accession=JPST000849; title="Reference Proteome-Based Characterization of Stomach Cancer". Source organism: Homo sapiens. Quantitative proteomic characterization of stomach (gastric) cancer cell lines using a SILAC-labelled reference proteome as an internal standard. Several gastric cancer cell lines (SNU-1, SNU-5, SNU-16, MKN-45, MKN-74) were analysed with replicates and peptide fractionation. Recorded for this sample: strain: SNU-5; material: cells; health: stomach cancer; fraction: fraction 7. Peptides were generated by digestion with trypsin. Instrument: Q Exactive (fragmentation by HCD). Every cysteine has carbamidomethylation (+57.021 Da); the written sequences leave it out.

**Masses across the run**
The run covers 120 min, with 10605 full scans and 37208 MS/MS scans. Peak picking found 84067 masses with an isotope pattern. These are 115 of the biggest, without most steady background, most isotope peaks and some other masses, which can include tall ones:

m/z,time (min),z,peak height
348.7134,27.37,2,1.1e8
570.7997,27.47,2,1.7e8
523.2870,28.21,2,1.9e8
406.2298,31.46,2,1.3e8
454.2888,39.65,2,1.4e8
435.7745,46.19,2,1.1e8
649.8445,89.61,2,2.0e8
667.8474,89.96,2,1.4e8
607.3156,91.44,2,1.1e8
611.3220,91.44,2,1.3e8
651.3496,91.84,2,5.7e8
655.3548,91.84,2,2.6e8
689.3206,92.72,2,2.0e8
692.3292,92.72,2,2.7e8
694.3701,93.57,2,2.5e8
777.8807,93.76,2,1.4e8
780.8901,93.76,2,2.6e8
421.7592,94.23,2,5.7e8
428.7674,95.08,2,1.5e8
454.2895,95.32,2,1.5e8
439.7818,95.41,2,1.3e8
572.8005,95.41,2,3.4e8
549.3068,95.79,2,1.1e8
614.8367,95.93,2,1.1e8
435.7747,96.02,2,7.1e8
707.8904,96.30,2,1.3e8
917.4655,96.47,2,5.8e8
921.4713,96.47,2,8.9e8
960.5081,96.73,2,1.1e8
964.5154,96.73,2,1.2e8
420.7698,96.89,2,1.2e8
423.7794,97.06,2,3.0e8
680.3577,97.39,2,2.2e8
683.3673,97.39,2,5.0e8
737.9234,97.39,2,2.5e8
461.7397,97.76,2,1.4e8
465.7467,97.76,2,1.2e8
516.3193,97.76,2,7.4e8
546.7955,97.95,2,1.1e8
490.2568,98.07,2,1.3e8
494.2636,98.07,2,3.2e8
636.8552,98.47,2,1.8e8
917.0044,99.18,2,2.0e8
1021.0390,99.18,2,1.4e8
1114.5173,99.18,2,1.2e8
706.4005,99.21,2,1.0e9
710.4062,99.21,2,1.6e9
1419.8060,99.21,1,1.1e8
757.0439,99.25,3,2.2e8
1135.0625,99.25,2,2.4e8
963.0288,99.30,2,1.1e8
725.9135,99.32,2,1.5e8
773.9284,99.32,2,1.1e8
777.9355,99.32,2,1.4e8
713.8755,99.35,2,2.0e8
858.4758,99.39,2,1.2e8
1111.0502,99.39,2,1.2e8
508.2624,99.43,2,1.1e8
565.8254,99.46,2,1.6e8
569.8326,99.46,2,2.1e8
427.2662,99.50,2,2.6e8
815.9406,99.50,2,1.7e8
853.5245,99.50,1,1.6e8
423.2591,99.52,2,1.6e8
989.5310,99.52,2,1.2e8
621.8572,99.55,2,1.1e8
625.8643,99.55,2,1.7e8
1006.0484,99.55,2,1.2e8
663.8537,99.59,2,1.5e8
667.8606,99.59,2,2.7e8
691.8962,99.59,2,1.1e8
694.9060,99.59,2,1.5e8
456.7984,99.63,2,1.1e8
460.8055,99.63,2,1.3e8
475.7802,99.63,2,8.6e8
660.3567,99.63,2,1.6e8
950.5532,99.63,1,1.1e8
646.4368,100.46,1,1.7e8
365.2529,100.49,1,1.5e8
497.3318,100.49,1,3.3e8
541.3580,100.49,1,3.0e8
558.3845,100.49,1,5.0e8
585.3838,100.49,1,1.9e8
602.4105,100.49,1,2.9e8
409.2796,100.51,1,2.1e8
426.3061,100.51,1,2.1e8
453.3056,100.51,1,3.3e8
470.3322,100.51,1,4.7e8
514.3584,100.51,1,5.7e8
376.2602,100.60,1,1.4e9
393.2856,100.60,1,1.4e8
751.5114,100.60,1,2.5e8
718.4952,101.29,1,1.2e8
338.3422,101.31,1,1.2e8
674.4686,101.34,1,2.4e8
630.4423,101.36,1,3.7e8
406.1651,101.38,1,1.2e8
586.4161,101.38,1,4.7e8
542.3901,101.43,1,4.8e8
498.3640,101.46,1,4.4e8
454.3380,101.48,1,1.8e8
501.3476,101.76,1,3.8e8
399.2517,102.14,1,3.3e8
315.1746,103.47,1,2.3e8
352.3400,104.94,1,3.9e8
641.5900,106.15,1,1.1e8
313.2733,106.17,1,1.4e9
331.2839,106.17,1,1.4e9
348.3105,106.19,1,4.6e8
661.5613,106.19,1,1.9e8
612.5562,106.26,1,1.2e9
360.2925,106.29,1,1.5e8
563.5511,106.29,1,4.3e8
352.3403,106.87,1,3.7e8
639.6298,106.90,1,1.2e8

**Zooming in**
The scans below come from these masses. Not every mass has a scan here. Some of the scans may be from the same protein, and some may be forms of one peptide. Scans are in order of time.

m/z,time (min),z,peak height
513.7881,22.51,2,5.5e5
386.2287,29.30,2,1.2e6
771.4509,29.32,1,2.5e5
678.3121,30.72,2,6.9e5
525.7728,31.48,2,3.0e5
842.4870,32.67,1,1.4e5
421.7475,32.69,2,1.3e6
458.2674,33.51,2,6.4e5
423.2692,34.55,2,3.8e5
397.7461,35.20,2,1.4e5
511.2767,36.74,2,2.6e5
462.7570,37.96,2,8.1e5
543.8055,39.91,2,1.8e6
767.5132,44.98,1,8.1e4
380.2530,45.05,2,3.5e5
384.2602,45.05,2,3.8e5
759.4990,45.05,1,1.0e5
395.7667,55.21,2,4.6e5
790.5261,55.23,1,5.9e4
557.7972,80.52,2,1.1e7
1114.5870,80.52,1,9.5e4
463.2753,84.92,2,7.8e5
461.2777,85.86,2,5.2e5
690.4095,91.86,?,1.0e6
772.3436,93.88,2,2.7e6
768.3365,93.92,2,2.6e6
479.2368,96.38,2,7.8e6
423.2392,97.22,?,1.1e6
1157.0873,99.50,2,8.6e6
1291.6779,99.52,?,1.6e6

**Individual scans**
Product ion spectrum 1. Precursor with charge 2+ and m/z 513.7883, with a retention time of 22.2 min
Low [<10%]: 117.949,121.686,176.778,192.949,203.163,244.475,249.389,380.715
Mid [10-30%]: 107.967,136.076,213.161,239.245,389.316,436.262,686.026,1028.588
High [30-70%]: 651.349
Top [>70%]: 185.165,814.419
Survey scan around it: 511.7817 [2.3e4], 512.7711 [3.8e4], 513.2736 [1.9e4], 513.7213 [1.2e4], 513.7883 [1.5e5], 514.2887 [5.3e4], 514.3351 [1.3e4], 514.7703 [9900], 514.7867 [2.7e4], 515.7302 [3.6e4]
Potential peptides:
1. VIYSQPSAR(+6.02) | likely, 80%
2. another sequence or form | long shot, 20%
Source protein: Junctional adhesion molecule A (F11R, Q9Y624), if the peptide is right
Ion assignments: 436.262 -> y4; 651.349 -> y6; 814.419 -> y7; 213.161 -> b2; 185.165 -> a2; 136.076 -> immonium Y

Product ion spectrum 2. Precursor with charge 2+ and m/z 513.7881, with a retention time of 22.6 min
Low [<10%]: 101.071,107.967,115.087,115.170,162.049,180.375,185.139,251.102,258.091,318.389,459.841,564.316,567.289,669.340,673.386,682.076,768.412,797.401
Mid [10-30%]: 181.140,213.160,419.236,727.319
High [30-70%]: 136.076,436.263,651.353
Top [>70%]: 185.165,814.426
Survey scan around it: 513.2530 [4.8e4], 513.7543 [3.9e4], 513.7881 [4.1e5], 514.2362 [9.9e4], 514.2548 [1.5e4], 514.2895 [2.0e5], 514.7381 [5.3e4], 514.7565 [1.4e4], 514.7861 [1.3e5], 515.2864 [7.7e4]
Potential peptides:
1. VIYSQPSAR(+6.02) | near certain, 99%
Source protein: Junctional adhesion molecule A (F11R, Q9Y624)
Ion assignments: 181.140 -> y1; 436.263 -> y4; 564.316 -> y5; 651.353 -> y6; 814.426 -> y7; 213.160 -> b2; 419.236 -> y4-NH3; 185.165 -> a2; 251.102 -> int YS; 101.071 -> immonium Q; 136.076 -> immonium Y

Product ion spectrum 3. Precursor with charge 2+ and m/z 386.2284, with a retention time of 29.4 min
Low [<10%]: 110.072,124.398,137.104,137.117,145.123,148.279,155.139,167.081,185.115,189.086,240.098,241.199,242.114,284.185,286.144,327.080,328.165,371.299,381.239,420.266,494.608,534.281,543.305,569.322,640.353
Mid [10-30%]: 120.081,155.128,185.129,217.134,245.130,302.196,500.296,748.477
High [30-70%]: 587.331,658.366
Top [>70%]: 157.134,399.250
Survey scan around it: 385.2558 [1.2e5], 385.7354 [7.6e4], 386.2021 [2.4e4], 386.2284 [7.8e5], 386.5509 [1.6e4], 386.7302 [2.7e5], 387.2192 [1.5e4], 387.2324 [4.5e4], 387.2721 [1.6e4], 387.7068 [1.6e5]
Potential peptides:
1. LASTPFK(+8.01) | near certain, 99%
Source protein: Lamina-associated polypeptide 2, isoform alpha (TMPO, P42166)
Ion assignments: 155.128 -> y1; 302.196 -> y2; 399.250 -> y3; 500.296 -> y4; 587.331 -> y5; 658.366 -> y6; 185.129 -> b2; 137.117 -> y1-H2O; 284.185 -> y2-H2O; 381.239 -> y3-H2O; 569.322 -> y5-H2O; 640.353 -> y6-H2O; 157.134 -> a2; 189.086 -> int ST; 217.134 -> int PF-CO; 245.130 -> int PF; 120.081 -> immonium F

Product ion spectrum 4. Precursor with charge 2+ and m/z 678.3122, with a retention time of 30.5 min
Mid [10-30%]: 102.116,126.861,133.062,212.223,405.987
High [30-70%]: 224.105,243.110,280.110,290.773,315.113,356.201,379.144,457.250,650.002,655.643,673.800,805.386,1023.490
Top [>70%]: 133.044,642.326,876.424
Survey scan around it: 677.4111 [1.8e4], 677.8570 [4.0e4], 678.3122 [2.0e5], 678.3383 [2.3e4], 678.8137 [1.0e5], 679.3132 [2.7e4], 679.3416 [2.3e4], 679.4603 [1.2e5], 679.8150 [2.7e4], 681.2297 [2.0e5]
Potential peptides:
1. ATCFAYGQTGSGK(+8.01) | near certain, 99%
Source protein: Kinesin-like protein KIF2A (KIF2A, O00139) (or a close relative)
Ion assignments: 356.201 -> y4; 457.250 -> y5; 642.326 -> y7; 805.386 -> y8; 876.424 -> y9; 1023.490 -> y10; 315.113 -> b3-H2O; 379.144 -> int CFA; 133.044 -> immonium C(cam)

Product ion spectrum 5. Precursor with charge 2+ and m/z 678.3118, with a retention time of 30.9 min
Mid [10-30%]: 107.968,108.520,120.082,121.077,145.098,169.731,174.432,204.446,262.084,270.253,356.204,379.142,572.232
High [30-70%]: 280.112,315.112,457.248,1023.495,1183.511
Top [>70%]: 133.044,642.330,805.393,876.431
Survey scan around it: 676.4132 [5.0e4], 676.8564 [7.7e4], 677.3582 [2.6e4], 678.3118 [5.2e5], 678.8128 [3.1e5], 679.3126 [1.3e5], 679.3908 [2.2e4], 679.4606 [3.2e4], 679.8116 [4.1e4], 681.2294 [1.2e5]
Same precursor as scan 4 and at about the same time. The peaks in common include that scan's y4, y5, y7, y8, y9 and y10.
Potential peptides:
1. ATCFAYGQTGSGK(+8.01) | near certain, 99%
Source protein: Kinesin-like protein KIF2A (KIF2A, O00139) (or a close relative)
Ion assignments: 356.204 -> y4; 457.248 -> y5; 642.330 -> y7; 805.393 -> y8; 876.431 -> y9; 1023.495 -> y10; 1183.511 -> y11; 315.112 -> b3-H2O; 145.098 -> a2; 262.084 -> int TC; 379.142 -> int CFA; 120.082 -> immonium F; 133.044 -> immonium C(cam)

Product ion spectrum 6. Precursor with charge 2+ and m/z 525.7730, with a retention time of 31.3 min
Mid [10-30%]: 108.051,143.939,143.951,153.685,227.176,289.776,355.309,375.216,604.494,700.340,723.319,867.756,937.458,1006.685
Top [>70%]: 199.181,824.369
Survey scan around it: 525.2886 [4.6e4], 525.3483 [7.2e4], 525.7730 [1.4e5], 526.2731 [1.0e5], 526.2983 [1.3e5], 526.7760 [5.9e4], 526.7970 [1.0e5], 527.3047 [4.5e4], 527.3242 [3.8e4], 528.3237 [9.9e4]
Potential peptides:
1. LLTSTCGYK(+8.01) | near certain, 99%
Source protein: Integrator complex subunit 1 (INTS1, Q8N201)
Ion assignments: 375.216 -> y3; 723.319 -> y6; 824.369 -> y7; 937.458 -> y8; 227.176 -> b2; 199.181 -> a2

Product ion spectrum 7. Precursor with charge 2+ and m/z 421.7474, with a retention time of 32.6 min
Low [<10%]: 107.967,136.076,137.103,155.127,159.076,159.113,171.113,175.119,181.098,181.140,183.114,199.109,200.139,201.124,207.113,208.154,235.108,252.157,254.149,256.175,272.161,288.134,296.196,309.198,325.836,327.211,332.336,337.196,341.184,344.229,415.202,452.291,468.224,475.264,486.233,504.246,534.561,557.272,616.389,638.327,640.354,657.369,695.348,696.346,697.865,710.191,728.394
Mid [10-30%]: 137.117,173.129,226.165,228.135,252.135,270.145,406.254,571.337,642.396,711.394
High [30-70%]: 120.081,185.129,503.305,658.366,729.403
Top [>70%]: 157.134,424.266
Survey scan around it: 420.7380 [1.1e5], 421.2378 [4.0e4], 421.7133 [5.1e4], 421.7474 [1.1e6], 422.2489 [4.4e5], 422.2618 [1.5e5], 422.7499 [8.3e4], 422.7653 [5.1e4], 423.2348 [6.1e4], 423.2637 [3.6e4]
Potential peptides:
1. IASFPTAK(+8.01) | near certain, 99%
Source protein: G-rich sequence factor 1 (GRSF1, Q12849)
Ion assignments: 155.127 -> y1; 226.165 -> y2; 327.211 -> y3; 424.266 -> y4; 571.337 -> y5; 658.366 -> y6; 729.403 -> y7; 185.129 -> b2; 272.161 -> b3; 137.117 -> y1-H2O; 208.154 -> y2-H2O; 309.198 -> y3-H2O; 406.254 -> y4-H2O; 640.354 -> y6-H2O; 711.394 -> y7-H2O; 254.149 -> b3-H2O; 157.134 -> a2; 159.076 -> int AS; 171.113 -> int PT-CO; 181.098 -> int PT-H2O; 199.109 -> int PT; 207.113 -> int SF-CO; 235.108 -> int SF; 252.135 -> int PTA-H2O; 270.145 -> int PTA; 120.081 -> immonium F

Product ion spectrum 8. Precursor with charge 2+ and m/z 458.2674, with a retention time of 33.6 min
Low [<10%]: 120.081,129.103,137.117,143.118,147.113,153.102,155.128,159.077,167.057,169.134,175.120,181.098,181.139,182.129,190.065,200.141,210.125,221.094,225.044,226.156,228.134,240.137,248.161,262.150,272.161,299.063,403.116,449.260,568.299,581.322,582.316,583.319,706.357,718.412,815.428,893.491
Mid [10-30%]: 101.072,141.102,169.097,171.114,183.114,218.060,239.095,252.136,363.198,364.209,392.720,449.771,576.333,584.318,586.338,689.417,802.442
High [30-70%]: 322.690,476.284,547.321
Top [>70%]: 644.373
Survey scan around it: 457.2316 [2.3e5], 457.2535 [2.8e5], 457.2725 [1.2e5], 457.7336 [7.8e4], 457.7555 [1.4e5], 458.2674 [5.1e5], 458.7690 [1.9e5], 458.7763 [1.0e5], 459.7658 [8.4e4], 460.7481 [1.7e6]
Potential peptides:
1. LGTPALTSR | near certain, 99%
Source protein: Serine hydroxymethyltransferase, cytosolic (SHMT1, P34896)
Ion assignments: 175.120 -> y1; 262.150 -> y2; 363.198 -> y3; 476.284 -> y4; 547.321 -> y5; 644.373 -> y6; 322.690 -> y6 2+; 802.442 -> y8; 171.114 -> b2; 272.161 -> b3; 364.209 -> y7-H2O 2+; 392.720 -> y8-H2O 2+; 153.102 -> b2-H2O; 143.118 -> a2; 449.260 -> parent-H2O 2+; 141.102 -> int PA-CO; 159.077 -> int GT; 169.097 -> int PA

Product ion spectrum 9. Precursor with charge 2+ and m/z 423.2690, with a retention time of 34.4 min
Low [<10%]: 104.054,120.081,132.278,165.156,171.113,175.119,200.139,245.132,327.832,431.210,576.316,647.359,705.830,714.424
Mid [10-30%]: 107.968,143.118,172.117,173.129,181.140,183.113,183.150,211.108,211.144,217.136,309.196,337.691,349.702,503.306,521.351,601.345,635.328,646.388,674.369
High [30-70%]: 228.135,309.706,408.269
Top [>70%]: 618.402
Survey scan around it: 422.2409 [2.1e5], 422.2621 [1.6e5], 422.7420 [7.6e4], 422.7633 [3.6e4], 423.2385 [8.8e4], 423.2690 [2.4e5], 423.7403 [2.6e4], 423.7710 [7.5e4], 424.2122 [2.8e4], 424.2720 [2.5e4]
Potential peptides:
1. LNPLVQR(+6.02) | near certain, 99%
Source protein: Protein FAM83H (FAM83H, Q6ZRV2)
Ion assignments: 181.140 -> y1; 309.196 -> y2; 408.269 -> y3; 521.351 -> y4; 618.402 -> y5; 309.706 -> y5 2+; 228.135 -> b2; 211.108 -> b2-NH3; 200.139 -> a2; 183.150 -> int PL-CO; 211.144 -> int PL

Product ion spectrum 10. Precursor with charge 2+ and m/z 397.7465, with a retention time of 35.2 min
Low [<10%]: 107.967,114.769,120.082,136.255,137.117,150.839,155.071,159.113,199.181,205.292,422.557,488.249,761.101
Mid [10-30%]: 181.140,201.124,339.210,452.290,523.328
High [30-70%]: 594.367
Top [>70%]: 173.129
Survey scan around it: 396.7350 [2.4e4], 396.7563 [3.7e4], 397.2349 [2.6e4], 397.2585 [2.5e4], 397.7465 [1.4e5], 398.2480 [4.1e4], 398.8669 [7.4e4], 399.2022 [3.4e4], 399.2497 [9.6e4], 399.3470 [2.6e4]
Potential peptides:
1. SLAALASR(+6.02) | near certain, 99%
Source protein: Large ribosomal subunit protein bL20m (MRPL20, Q9BYC9)
Ion assignments: 181.140 -> y1; 339.210 -> y3; 452.290 -> y4; 523.328 -> y5; 594.367 -> y6; 201.124 -> b2; 173.129 -> a2

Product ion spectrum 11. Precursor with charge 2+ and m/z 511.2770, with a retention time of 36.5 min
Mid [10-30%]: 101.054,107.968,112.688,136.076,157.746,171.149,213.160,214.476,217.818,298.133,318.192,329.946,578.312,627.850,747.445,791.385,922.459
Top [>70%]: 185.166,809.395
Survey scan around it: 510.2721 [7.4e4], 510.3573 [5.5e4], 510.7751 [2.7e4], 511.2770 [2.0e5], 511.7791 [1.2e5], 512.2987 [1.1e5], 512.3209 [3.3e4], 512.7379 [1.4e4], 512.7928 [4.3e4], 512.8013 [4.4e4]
Potential peptides:
1. VLSGSPYYK(+8.01) | near certain, 99%
Source protein: NBAS subunit of NRZ tethering complex (NBAS, A2RRP1)
Ion assignments: 318.192 -> y2; 578.312 -> y4; 809.395 -> y7; 213.160 -> b2; 791.385 -> y7-H2O; 185.166 -> a2; 136.076 -> immonium Y

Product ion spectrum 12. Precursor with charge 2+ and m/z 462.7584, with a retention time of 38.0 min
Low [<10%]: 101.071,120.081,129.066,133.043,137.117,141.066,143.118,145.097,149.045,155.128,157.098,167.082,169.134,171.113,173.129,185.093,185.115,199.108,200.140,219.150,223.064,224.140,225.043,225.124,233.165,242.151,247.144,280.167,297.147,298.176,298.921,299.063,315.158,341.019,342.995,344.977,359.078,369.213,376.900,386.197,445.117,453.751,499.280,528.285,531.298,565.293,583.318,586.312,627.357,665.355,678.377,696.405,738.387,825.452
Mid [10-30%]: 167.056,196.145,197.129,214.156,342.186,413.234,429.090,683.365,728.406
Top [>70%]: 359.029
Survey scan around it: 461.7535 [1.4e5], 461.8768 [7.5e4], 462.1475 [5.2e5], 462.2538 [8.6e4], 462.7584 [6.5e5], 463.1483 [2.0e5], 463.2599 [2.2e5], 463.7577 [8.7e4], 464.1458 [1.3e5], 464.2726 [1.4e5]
Potential peptides:
1. QLPSLACK(+8.01) | near certain, 99%
Source protein: Lamina-associated polypeptide 2, isoform alpha (TMPO, P42166)
Ion assignments: 155.128 -> y1; 315.158 -> y2; 386.197 -> y3; 499.280 -> y4; 586.312 -> y5; 683.365 -> y6; 342.186 -> y6 2+; 242.151 -> b2; 137.117 -> y1-H2O; 297.147 -> y2-H2O; 665.355 -> y6-H2O; 224.140 -> b2-H2O; 225.124 -> b2-NH3; 101.071 -> a1; 214.156 -> a2; 453.751 -> parent-H2O 2+; 280.167 -> int LPS-H2O; 298.176 -> int LPS; 369.213 -> int PSLA; 133.043 -> immonium C(cam)

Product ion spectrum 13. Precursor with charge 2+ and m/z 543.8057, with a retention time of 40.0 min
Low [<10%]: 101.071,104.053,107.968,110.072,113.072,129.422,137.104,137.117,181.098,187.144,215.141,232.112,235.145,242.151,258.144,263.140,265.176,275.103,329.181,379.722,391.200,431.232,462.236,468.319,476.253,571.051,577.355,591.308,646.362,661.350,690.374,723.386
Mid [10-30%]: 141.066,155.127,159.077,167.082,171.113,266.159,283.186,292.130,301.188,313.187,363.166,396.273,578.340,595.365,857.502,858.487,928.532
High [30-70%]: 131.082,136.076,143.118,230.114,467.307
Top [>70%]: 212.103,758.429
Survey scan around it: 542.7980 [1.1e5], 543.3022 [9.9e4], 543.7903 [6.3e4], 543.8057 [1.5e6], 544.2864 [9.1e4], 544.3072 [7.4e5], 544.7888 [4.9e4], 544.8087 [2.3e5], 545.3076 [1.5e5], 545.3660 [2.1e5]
Potential peptides:
1. ASAVYQALQK(+8.01) | near certain, 99%
Source protein: Lysophospholipase-like protein 1 (LYPLAL1, Q5VWZ2)
Ion assignments: 155.127 -> y1; 283.186 -> y2; 396.273 -> y3; 467.307 -> y4; 595.365 -> y5; 758.429 -> y6; 379.722 -> y6 2+; 857.502 -> y7; 928.532 -> y8; 159.077 -> b2; 230.114 -> b3; 329.181 -> b4; 137.117 -> y1-H2O; 265.176 -> y2-H2O; 266.159 -> y2-NH3; 578.340 -> y5-NH3; 141.066 -> b2-H2O; 212.103 -> b3-H2O; 131.082 -> a2; 301.188 -> a4; 143.118 -> int AV-CO; 171.113 -> int AV; 235.145 -> int VY-CO; 242.151 -> int LQ; 258.144 -> int SAV; 263.140 -> int VY; 292.130 -> int YQ; 313.187 -> int QAL; 363.166 -> int YQA; 391.200 -> int VYQ; 462.236 -> int AVYQ; 476.253 -> int YQAL; 101.071 -> immonium Q; 136.076 -> immonium Y

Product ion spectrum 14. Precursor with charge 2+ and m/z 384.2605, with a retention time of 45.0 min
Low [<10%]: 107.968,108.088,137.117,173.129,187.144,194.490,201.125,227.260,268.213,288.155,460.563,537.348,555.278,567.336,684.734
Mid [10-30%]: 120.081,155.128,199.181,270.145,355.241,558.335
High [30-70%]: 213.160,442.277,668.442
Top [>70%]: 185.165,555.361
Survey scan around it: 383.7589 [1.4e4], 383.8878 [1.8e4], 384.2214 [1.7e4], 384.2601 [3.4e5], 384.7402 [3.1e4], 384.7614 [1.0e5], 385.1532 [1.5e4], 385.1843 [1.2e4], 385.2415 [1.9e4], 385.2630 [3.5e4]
Potential peptides:
1. VLISSLK(+8.01) | very likely, 95%
Source protein: Cleavage and polyadenylation specificity factor subunit 7 (CPSF7, Q8N684) (or a close relative)
Ion assignments: 155.128 -> y1; 268.213 -> y2; 355.241 -> y3; 442.277 -> y4; 555.361 -> y5; 668.442 -> y6; 213.160 -> b2; 137.117 -> y1-H2O; 537.348 -> y5-H2O; 185.165 -> a2; 173.129 -> int IS-CO; 201.125 -> int IS; 270.145 -> int ISS-H2O; 288.155 -> int ISS

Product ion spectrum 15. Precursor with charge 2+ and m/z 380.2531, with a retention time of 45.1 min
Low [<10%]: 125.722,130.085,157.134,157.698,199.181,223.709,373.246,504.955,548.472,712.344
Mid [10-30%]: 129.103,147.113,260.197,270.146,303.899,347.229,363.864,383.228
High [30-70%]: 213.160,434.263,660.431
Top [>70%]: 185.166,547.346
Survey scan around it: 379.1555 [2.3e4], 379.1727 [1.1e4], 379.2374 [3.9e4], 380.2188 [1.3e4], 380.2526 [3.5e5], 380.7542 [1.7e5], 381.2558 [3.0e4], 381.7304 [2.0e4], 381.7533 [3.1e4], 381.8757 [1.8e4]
Compared with scan 14, the neutral mass is about 8.01 Da lighter. Shared peaks include that scan's b2. Moved by the same mass: that scan's y1 to 147.113, y2 to 260.197, y3 to 347.229, y4 to 434.263, y5 to 547.346.
Potential peptides:
1. VLISSLK | very likely, 95%
Source protein: Cleavage and polyadenylation specificity factor subunit 7 (CPSF7, Q8N684) (or a close relative)
Ion assignments: 147.113 -> y1; 260.197 -> y2; 347.229 -> y3; 434.263 -> y4; 547.346 -> y5; 660.431 -> y6; 213.160 -> b2; 129.103 -> y1-H2O; 130.085 -> y1-NH3; 185.166 -> a2

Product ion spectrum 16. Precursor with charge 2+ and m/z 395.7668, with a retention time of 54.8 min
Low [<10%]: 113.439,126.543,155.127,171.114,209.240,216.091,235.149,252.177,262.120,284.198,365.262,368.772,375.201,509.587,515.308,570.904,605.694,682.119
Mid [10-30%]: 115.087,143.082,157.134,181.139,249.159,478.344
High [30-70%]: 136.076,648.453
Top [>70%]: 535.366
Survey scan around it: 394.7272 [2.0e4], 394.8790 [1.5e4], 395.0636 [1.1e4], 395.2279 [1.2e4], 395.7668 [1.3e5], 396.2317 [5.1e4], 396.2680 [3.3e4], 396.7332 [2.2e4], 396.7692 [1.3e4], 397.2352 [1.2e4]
Potential peptides:
1. AAIGLLAR(+6.02) | near certain, 99%
Source protein: Adenine phosphoribosyltransferase (APRT, P07741)
Ion assignments: 181.139 -> y1; 252.177 -> y2; 365.262 -> y3; 478.344 -> y4; 535.366 -> y5; 648.453 -> y6; 143.082 -> b2; 235.149 -> y2-NH3; 115.087 -> a2; 171.114 -> int IG; 284.198 -> int IGL

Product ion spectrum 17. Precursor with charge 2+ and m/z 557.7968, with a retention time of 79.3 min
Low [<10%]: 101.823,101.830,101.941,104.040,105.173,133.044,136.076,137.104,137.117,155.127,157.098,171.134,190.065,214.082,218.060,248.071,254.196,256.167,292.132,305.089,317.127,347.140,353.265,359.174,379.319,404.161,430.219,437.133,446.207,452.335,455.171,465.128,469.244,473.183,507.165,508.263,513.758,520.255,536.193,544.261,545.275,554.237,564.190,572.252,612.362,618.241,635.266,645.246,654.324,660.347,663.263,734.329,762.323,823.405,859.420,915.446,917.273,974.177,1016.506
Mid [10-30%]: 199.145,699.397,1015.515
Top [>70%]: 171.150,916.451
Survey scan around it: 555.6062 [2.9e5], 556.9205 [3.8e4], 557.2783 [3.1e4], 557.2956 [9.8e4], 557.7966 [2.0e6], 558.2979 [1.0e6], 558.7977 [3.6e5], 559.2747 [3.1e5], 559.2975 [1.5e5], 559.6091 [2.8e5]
Potential peptides:
1. VVGCSCVVVK(+8.01) | near certain, 99%
Source protein: Small ribosomal subunit protein eS12 (RPS12, P25398)
Ion assignments: 155.127 -> y1; 254.196 -> y2; 353.265 -> y3; 452.335 -> y4; 612.362 -> y5; 699.397 -> y6; 859.420 -> y7; 430.219 -> y7 2+; 916.451 -> y8; 1015.515 -> y9; 508.263 -> y9 2+; 199.145 -> b2; 256.167 -> b3; 663.263 -> b6; 762.323 -> b7; 137.117 -> y1-H2O; 645.246 -> b6-H2O; 171.150 -> a2; 635.266 -> a6; 157.098 -> int VG; 190.065 -> int GC-CO; 218.060 -> int GC; 248.071 -> int CS; 317.127 -> int VGC; 347.140 -> int SCV; 359.174 -> int CVV; 404.161 -> int VGCS; 446.207 -> int SCVV; 133.044 -> immonium C(cam)

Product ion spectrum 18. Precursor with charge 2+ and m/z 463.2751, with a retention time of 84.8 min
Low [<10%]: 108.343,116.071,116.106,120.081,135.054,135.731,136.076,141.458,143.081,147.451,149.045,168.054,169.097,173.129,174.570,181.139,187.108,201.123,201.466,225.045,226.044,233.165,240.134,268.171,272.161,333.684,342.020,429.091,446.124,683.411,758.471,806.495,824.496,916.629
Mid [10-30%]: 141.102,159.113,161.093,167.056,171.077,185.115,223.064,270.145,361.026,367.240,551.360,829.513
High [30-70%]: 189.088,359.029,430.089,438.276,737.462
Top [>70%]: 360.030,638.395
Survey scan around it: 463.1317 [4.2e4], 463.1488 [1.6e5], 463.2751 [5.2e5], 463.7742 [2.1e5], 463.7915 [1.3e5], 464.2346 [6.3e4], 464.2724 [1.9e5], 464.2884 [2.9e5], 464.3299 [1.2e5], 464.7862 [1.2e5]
Potential peptides:
1. TSVSLAVSR(+6.02) | near certain, 99%
Source protein: AP-2 complex subunit alpha-2 (AP2A2, O94973)
Ion assignments: 181.139 -> y1; 268.171 -> y2; 367.240 -> y3; 438.276 -> y4; 551.360 -> y5; 638.395 -> y6; 737.462 -> y7; 824.496 -> y8; 189.088 -> b2; 171.077 -> b2-H2O; 270.145 -> b3-H2O; 161.093 -> a2; 159.113 -> int SV-CO; 169.097 -> int SV-H2O; 173.129 -> int SL-CO; 187.108 -> int SV; 201.123 -> int SL; 272.161 -> int SLA

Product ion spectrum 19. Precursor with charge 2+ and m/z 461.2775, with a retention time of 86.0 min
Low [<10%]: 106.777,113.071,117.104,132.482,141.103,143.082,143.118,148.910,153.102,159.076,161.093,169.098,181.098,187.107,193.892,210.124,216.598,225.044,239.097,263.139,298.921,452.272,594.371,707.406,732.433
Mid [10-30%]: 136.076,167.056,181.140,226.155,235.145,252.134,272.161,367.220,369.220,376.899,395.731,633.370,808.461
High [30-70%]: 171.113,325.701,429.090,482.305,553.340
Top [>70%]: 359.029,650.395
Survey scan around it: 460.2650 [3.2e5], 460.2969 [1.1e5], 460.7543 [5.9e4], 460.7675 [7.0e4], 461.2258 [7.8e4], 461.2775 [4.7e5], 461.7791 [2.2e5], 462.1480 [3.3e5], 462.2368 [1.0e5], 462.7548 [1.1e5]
Compared with scan 8, this peptide measures about 6.02 Da heavier. The peaks in common include scan 8's b2 and b3. Moved by the same mass, divided by the ion's charge: that scan's y1 to 181.140, y4 to 482.305, y6 to 650.395, y6 2+ to 325.701, y8 to 808.461.
Potential peptides:
1. LGTPALTSR(+6.02) | near certain, 99%
Source protein: Serine hydroxymethyltransferase, cytosolic (SHMT1, P34896)
Ion assignments: 181.140 -> y1; 482.305 -> y4; 650.395 -> y6; 325.701 -> y6 2+; 808.461 -> y8; 171.113 -> b2; 272.161 -> b3; 369.220 -> b4; 553.340 -> b6; 633.370 -> y6-NH3; 367.220 -> y7-H2O 2+; 395.731 -> y8-H2O 2+; 153.102 -> b2-H2O; 143.118 -> a2; 452.272 -> parent-H2O 2+; 141.103 -> int PA-CO; 159.076 -> int GT; 169.098 -> int PA

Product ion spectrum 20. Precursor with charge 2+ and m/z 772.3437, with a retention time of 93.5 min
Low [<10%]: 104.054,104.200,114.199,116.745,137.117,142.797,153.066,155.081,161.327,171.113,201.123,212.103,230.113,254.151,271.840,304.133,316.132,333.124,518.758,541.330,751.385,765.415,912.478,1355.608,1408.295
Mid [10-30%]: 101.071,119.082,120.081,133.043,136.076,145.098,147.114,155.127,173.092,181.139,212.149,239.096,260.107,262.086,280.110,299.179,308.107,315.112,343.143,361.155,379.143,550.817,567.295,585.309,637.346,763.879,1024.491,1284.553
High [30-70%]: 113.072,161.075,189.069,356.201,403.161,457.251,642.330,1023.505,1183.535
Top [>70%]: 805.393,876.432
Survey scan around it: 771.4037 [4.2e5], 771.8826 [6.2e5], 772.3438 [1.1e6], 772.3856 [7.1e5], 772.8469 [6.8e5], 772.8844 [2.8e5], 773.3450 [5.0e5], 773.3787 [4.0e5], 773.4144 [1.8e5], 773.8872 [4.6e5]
Relative to scan 4, the neutral mass is about 188.06 Da heavier. Recurring here: scan 4's y4, y5, y7, y8, y9 and y10.
Potential peptides:
1. GMATCFAYGQTGSGK(+8.01) | near certain, 99%
Source protein: Kinesin-like protein KIF2A (KIF2A, O00139) (or a close relative)
Ion assignments: 155.127 -> y1; 212.149 -> y2; 299.179 -> y3; 356.201 -> y4; 457.251 -> y5; 585.309 -> y6; 642.330 -> y7; 805.393 -> y8; 876.432 -> y9; 1023.505 -> y10; 1183.535 -> y11; 1355.608 -> y13; 189.069 -> b2; 260.107 -> b3; 361.155 -> b4; 137.117 -> y1-H2O; 567.295 -> y6-H2O; 343.143 -> b4-H2O; 161.075 -> a2; 145.098 -> int AT-CO; 155.081 -> int AT-H2O; 173.092 -> int AT; 212.103 -> int QT-H2O; 230.113 -> int QT; 262.086 -> int TC; 280.110 -> int CF-CO; 304.133 -> int MAT; 308.107 -> int CF; 315.112 -> int ATC-H2O; 333.124 -> int ATC; 379.143 -> int CFA; 101.071 -> immonium Q; 104.054 -> immonium M; 120.081 -> immonium F; 133.043 -> immonium C(cam); 136.076 -> immonium Y

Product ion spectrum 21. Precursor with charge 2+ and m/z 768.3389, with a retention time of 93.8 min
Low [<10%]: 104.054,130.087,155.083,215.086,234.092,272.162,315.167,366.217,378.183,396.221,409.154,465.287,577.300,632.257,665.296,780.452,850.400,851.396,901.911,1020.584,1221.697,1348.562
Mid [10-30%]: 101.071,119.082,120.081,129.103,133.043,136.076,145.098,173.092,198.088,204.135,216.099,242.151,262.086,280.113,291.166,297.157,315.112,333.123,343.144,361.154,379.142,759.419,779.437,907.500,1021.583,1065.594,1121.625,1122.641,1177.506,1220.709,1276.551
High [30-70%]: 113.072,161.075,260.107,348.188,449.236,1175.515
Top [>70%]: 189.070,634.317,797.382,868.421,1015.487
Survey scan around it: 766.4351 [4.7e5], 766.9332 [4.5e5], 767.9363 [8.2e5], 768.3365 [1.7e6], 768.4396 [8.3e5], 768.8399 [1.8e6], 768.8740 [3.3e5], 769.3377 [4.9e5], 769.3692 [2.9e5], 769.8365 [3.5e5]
Compared with scan 20, the neutral mass is about 8.01 Da lighter. The peaks in common include that scan's b2, b3 and b4. Moved by the same mass: that scan's y2 to 204.135, y3 to 291.166, y4 to 348.188, y5 to 449.236, y6 to 577.300.
Potential peptides:
1. GMATCFAYGQTGSGK | near certain, 99%
Source protein: Kinesin-like protein KIF2A (KIF2A, O00139) (or a close relative)
Ion assignments: 204.135 -> y2; 291.166 -> y3; 348.188 -> y4; 449.236 -> y5; 577.300 -> y6; 634.317 -> y7; 797.382 -> y8; 868.421 -> y9; 1015.487 -> y10; 1175.515 -> y11; 1276.551 -> y12; 189.070 -> b2; 260.107 -> b3; 361.154 -> b4; 129.103 -> y1-H2O; 130.087 -> y1-NH3; 850.400 -> y9-H2O; 851.396 -> y9-NH3; 665.296 -> y13-H2O 2+; 343.144 -> b4-H2O; 161.075 -> a2; 145.098 -> int AT-CO; 155.083 -> int AT-H2O; 173.092 -> int AT; 234.092 -> int TC-CO; 262.086 -> int TC; 315.112 -> int ATC-H2O; 333.123 -> int ATC; 379.142 -> int CFA; 409.154 -> int TCF; 101.071 -> immonium Q; 104.054 -> immonium M; 120.081 -> immonium F; 133.043 -> immonium C(cam); 136.076 -> immonium Y

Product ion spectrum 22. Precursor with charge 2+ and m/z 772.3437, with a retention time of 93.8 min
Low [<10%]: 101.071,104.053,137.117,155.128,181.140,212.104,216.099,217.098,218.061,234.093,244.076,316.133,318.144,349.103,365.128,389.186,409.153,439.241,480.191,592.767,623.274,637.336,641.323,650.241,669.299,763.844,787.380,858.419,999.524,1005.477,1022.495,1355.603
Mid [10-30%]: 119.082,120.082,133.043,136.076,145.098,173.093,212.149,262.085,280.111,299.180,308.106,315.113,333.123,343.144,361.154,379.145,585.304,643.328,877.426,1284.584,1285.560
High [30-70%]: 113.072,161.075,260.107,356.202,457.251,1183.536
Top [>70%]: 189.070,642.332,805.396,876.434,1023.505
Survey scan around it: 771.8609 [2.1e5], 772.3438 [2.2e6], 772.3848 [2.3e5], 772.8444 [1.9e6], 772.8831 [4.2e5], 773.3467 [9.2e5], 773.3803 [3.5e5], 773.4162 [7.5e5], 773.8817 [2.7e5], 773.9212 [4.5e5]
Same precursor as scan 20 and at about the same time. Shared peaks include that scan's y4, y5, y6, y7, y8, y9, y10 and y11.
Potential peptides:
1. GMATCFAYGQTGSGK(+8.01) | near certain, 99%
Source protein: Kinesin-like protein KIF2A (KIF2A, O00139) (or a close relative)
Ion assignments: 155.128 -> y1; 212.149 -> y2; 299.180 -> y3; 356.202 -> y4; 457.251 -> y5; 585.304 -> y6; 642.332 -> y7; 805.396 -> y8; 876.434 -> y9; 1023.505 -> y10; 1183.536 -> y11; 1284.584 -> y12; 189.070 -> b2; 260.107 -> b3; 361.154 -> b4; 137.117 -> y1-H2O; 439.241 -> y5-H2O; 787.380 -> y8-H2O; 858.419 -> y9-H2O; 343.144 -> b4-H2O; 650.241 -> b6-H2O; 161.075 -> a2; 145.098 -> int AT-CO; 173.093 -> int AT; 234.093 -> int TC-CO; 244.076 -> int TC-H2O; 262.085 -> int TC; 280.111 -> int CF-CO; 308.106 -> int CF; 315.113 -> int ATC-H2O; 333.123 -> int ATC; 379.145 -> int CFA; 409.153 -> int TCF; 480.191 -> int ATCF; 101.071 -> immonium Q; 104.053 -> immonium M; 120.082 -> immonium F; 133.043 -> immonium C(cam); 136.076 -> immonium Y

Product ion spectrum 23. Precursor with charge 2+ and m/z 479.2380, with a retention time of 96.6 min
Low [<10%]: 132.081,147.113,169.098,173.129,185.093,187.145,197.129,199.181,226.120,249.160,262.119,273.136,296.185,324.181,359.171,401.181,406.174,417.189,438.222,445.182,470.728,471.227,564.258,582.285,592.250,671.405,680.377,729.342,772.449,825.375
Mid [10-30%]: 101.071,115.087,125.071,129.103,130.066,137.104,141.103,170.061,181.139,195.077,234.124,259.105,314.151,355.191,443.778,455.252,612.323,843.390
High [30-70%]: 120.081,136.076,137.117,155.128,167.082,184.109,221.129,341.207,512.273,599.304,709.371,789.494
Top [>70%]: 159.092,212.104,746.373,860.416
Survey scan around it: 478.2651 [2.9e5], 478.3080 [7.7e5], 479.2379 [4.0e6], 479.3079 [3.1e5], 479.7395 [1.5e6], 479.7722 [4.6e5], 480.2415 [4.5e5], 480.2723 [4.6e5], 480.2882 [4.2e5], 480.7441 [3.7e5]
Potential peptides:
1. PNFSGNWK(+8.01) | near certain, 99%
Source protein: Cellular retinoic acid-binding protein 2 (CRABP2, P29373)
Ion assignments: 155.128 -> y1; 341.207 -> y2; 455.252 -> y3; 512.273 -> y4; 599.304 -> y5; 746.373 -> y6; 860.416 -> y7; 212.104 -> b2; 359.171 -> b3; 137.117 -> y1-H2O; 324.181 -> y2-NH3; 438.222 -> y3-NH3; 729.342 -> y6-NH3; 843.390 -> y7-NH3; 195.077 -> b2-NH3; 184.109 -> a2; 470.728 -> parent-NH3 2+; 234.124 -> int NF-CO; 259.105 -> int SGN; 262.119 -> int NF; 406.174 -> int NFSG; 445.182 -> int SGNW; 120.081 -> immonium F; 159.092 -> immonium W

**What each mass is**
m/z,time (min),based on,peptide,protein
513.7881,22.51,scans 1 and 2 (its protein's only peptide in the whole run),VIYSQPSAR(+6.02),F11R (rests on one peptide)
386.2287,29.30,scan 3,LASTPFK(+8.01),TMPO
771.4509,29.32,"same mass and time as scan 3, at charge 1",LASTPFK(+8.01),TMPO
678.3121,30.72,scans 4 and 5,ATCFAYGQTGSGK(+8.01),KIF2A (or a close relative)
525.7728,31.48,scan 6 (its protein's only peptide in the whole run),LLTSTCGYK(+8.01),INTS1 (rests on one peptide)
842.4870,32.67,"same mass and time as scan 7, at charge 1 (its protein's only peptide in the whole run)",IASFPTAK(+8.01),GRSF1 (rests on one peptide)
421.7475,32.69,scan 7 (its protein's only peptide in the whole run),IASFPTAK(+8.01),GRSF1 (rests on one peptide)
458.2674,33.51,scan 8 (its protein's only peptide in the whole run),LGTPALTSR,SHMT1 (rests on one peptide)
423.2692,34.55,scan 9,LNPLVQR(+6.02),FAM83H
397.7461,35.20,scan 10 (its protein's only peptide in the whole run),SLAALASR(+6.02),MRPL20 (rests on one peptide)
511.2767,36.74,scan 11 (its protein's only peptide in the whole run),VLSGSPYYK(+8.01),NBAS (rests on one peptide)
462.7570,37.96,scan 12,QLPSLACK(+8.01),TMPO
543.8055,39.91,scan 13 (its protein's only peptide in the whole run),ASAVYQALQK(+8.01),LYPLAL1 (rests on one peptide)
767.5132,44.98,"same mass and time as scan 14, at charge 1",VLISSLK(+8.01),CPSF7 (or a close relative)
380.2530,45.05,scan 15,VLISSLK,CPSF7 (or a close relative)
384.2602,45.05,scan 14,VLISSLK(+8.01),CPSF7 (or a close relative)
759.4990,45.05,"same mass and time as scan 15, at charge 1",VLISSLK,CPSF7 (or a close relative)
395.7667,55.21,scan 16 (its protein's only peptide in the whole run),AAIGLLAR(+6.02),APRT (rests on one peptide)
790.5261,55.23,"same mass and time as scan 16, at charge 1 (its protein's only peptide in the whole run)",AAIGLLAR(+6.02),APRT (rests on one peptide)
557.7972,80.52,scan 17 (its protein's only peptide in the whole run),VVGCSCVVVK(+8.01),RPS12 (rests on one peptide)
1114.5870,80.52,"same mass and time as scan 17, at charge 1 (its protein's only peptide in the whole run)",VVGCSCVVVK(+8.01),RPS12 (rests on one peptide)
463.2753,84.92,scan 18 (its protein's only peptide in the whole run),TSVSLAVSR(+6.02),AP2A2 (rests on one peptide)
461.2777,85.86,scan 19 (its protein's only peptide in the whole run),LGTPALTSR(+6.02),SHMT1 (rests on one peptide)
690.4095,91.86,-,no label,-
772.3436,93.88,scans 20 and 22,GMATCFAYGQTGSGK(+8.01),KIF2A (or a close relative)
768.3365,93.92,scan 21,GMATCFAYGQTGSGK,KIF2A (or a close relative)
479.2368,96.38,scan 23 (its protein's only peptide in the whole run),PNFSGNWK(+8.01),CRABP2 (rests on one peptide)
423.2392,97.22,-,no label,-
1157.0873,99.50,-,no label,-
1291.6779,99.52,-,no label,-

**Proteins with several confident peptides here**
- Scans 3 and 12: 2 peptides of Lamina-associated polypeptide 2, isoform alpha (TMPO, P42166). These scans cover residues 512-519 and 668-674 of its 694 residues.
- Scans 4, 5, 20, 21 and 22: 2 peptides of Kinesin-like protein KIF2A (KIF2A, O00139). These scans cover residues 305-319 of its 706 residues. Each could also come from a close relative.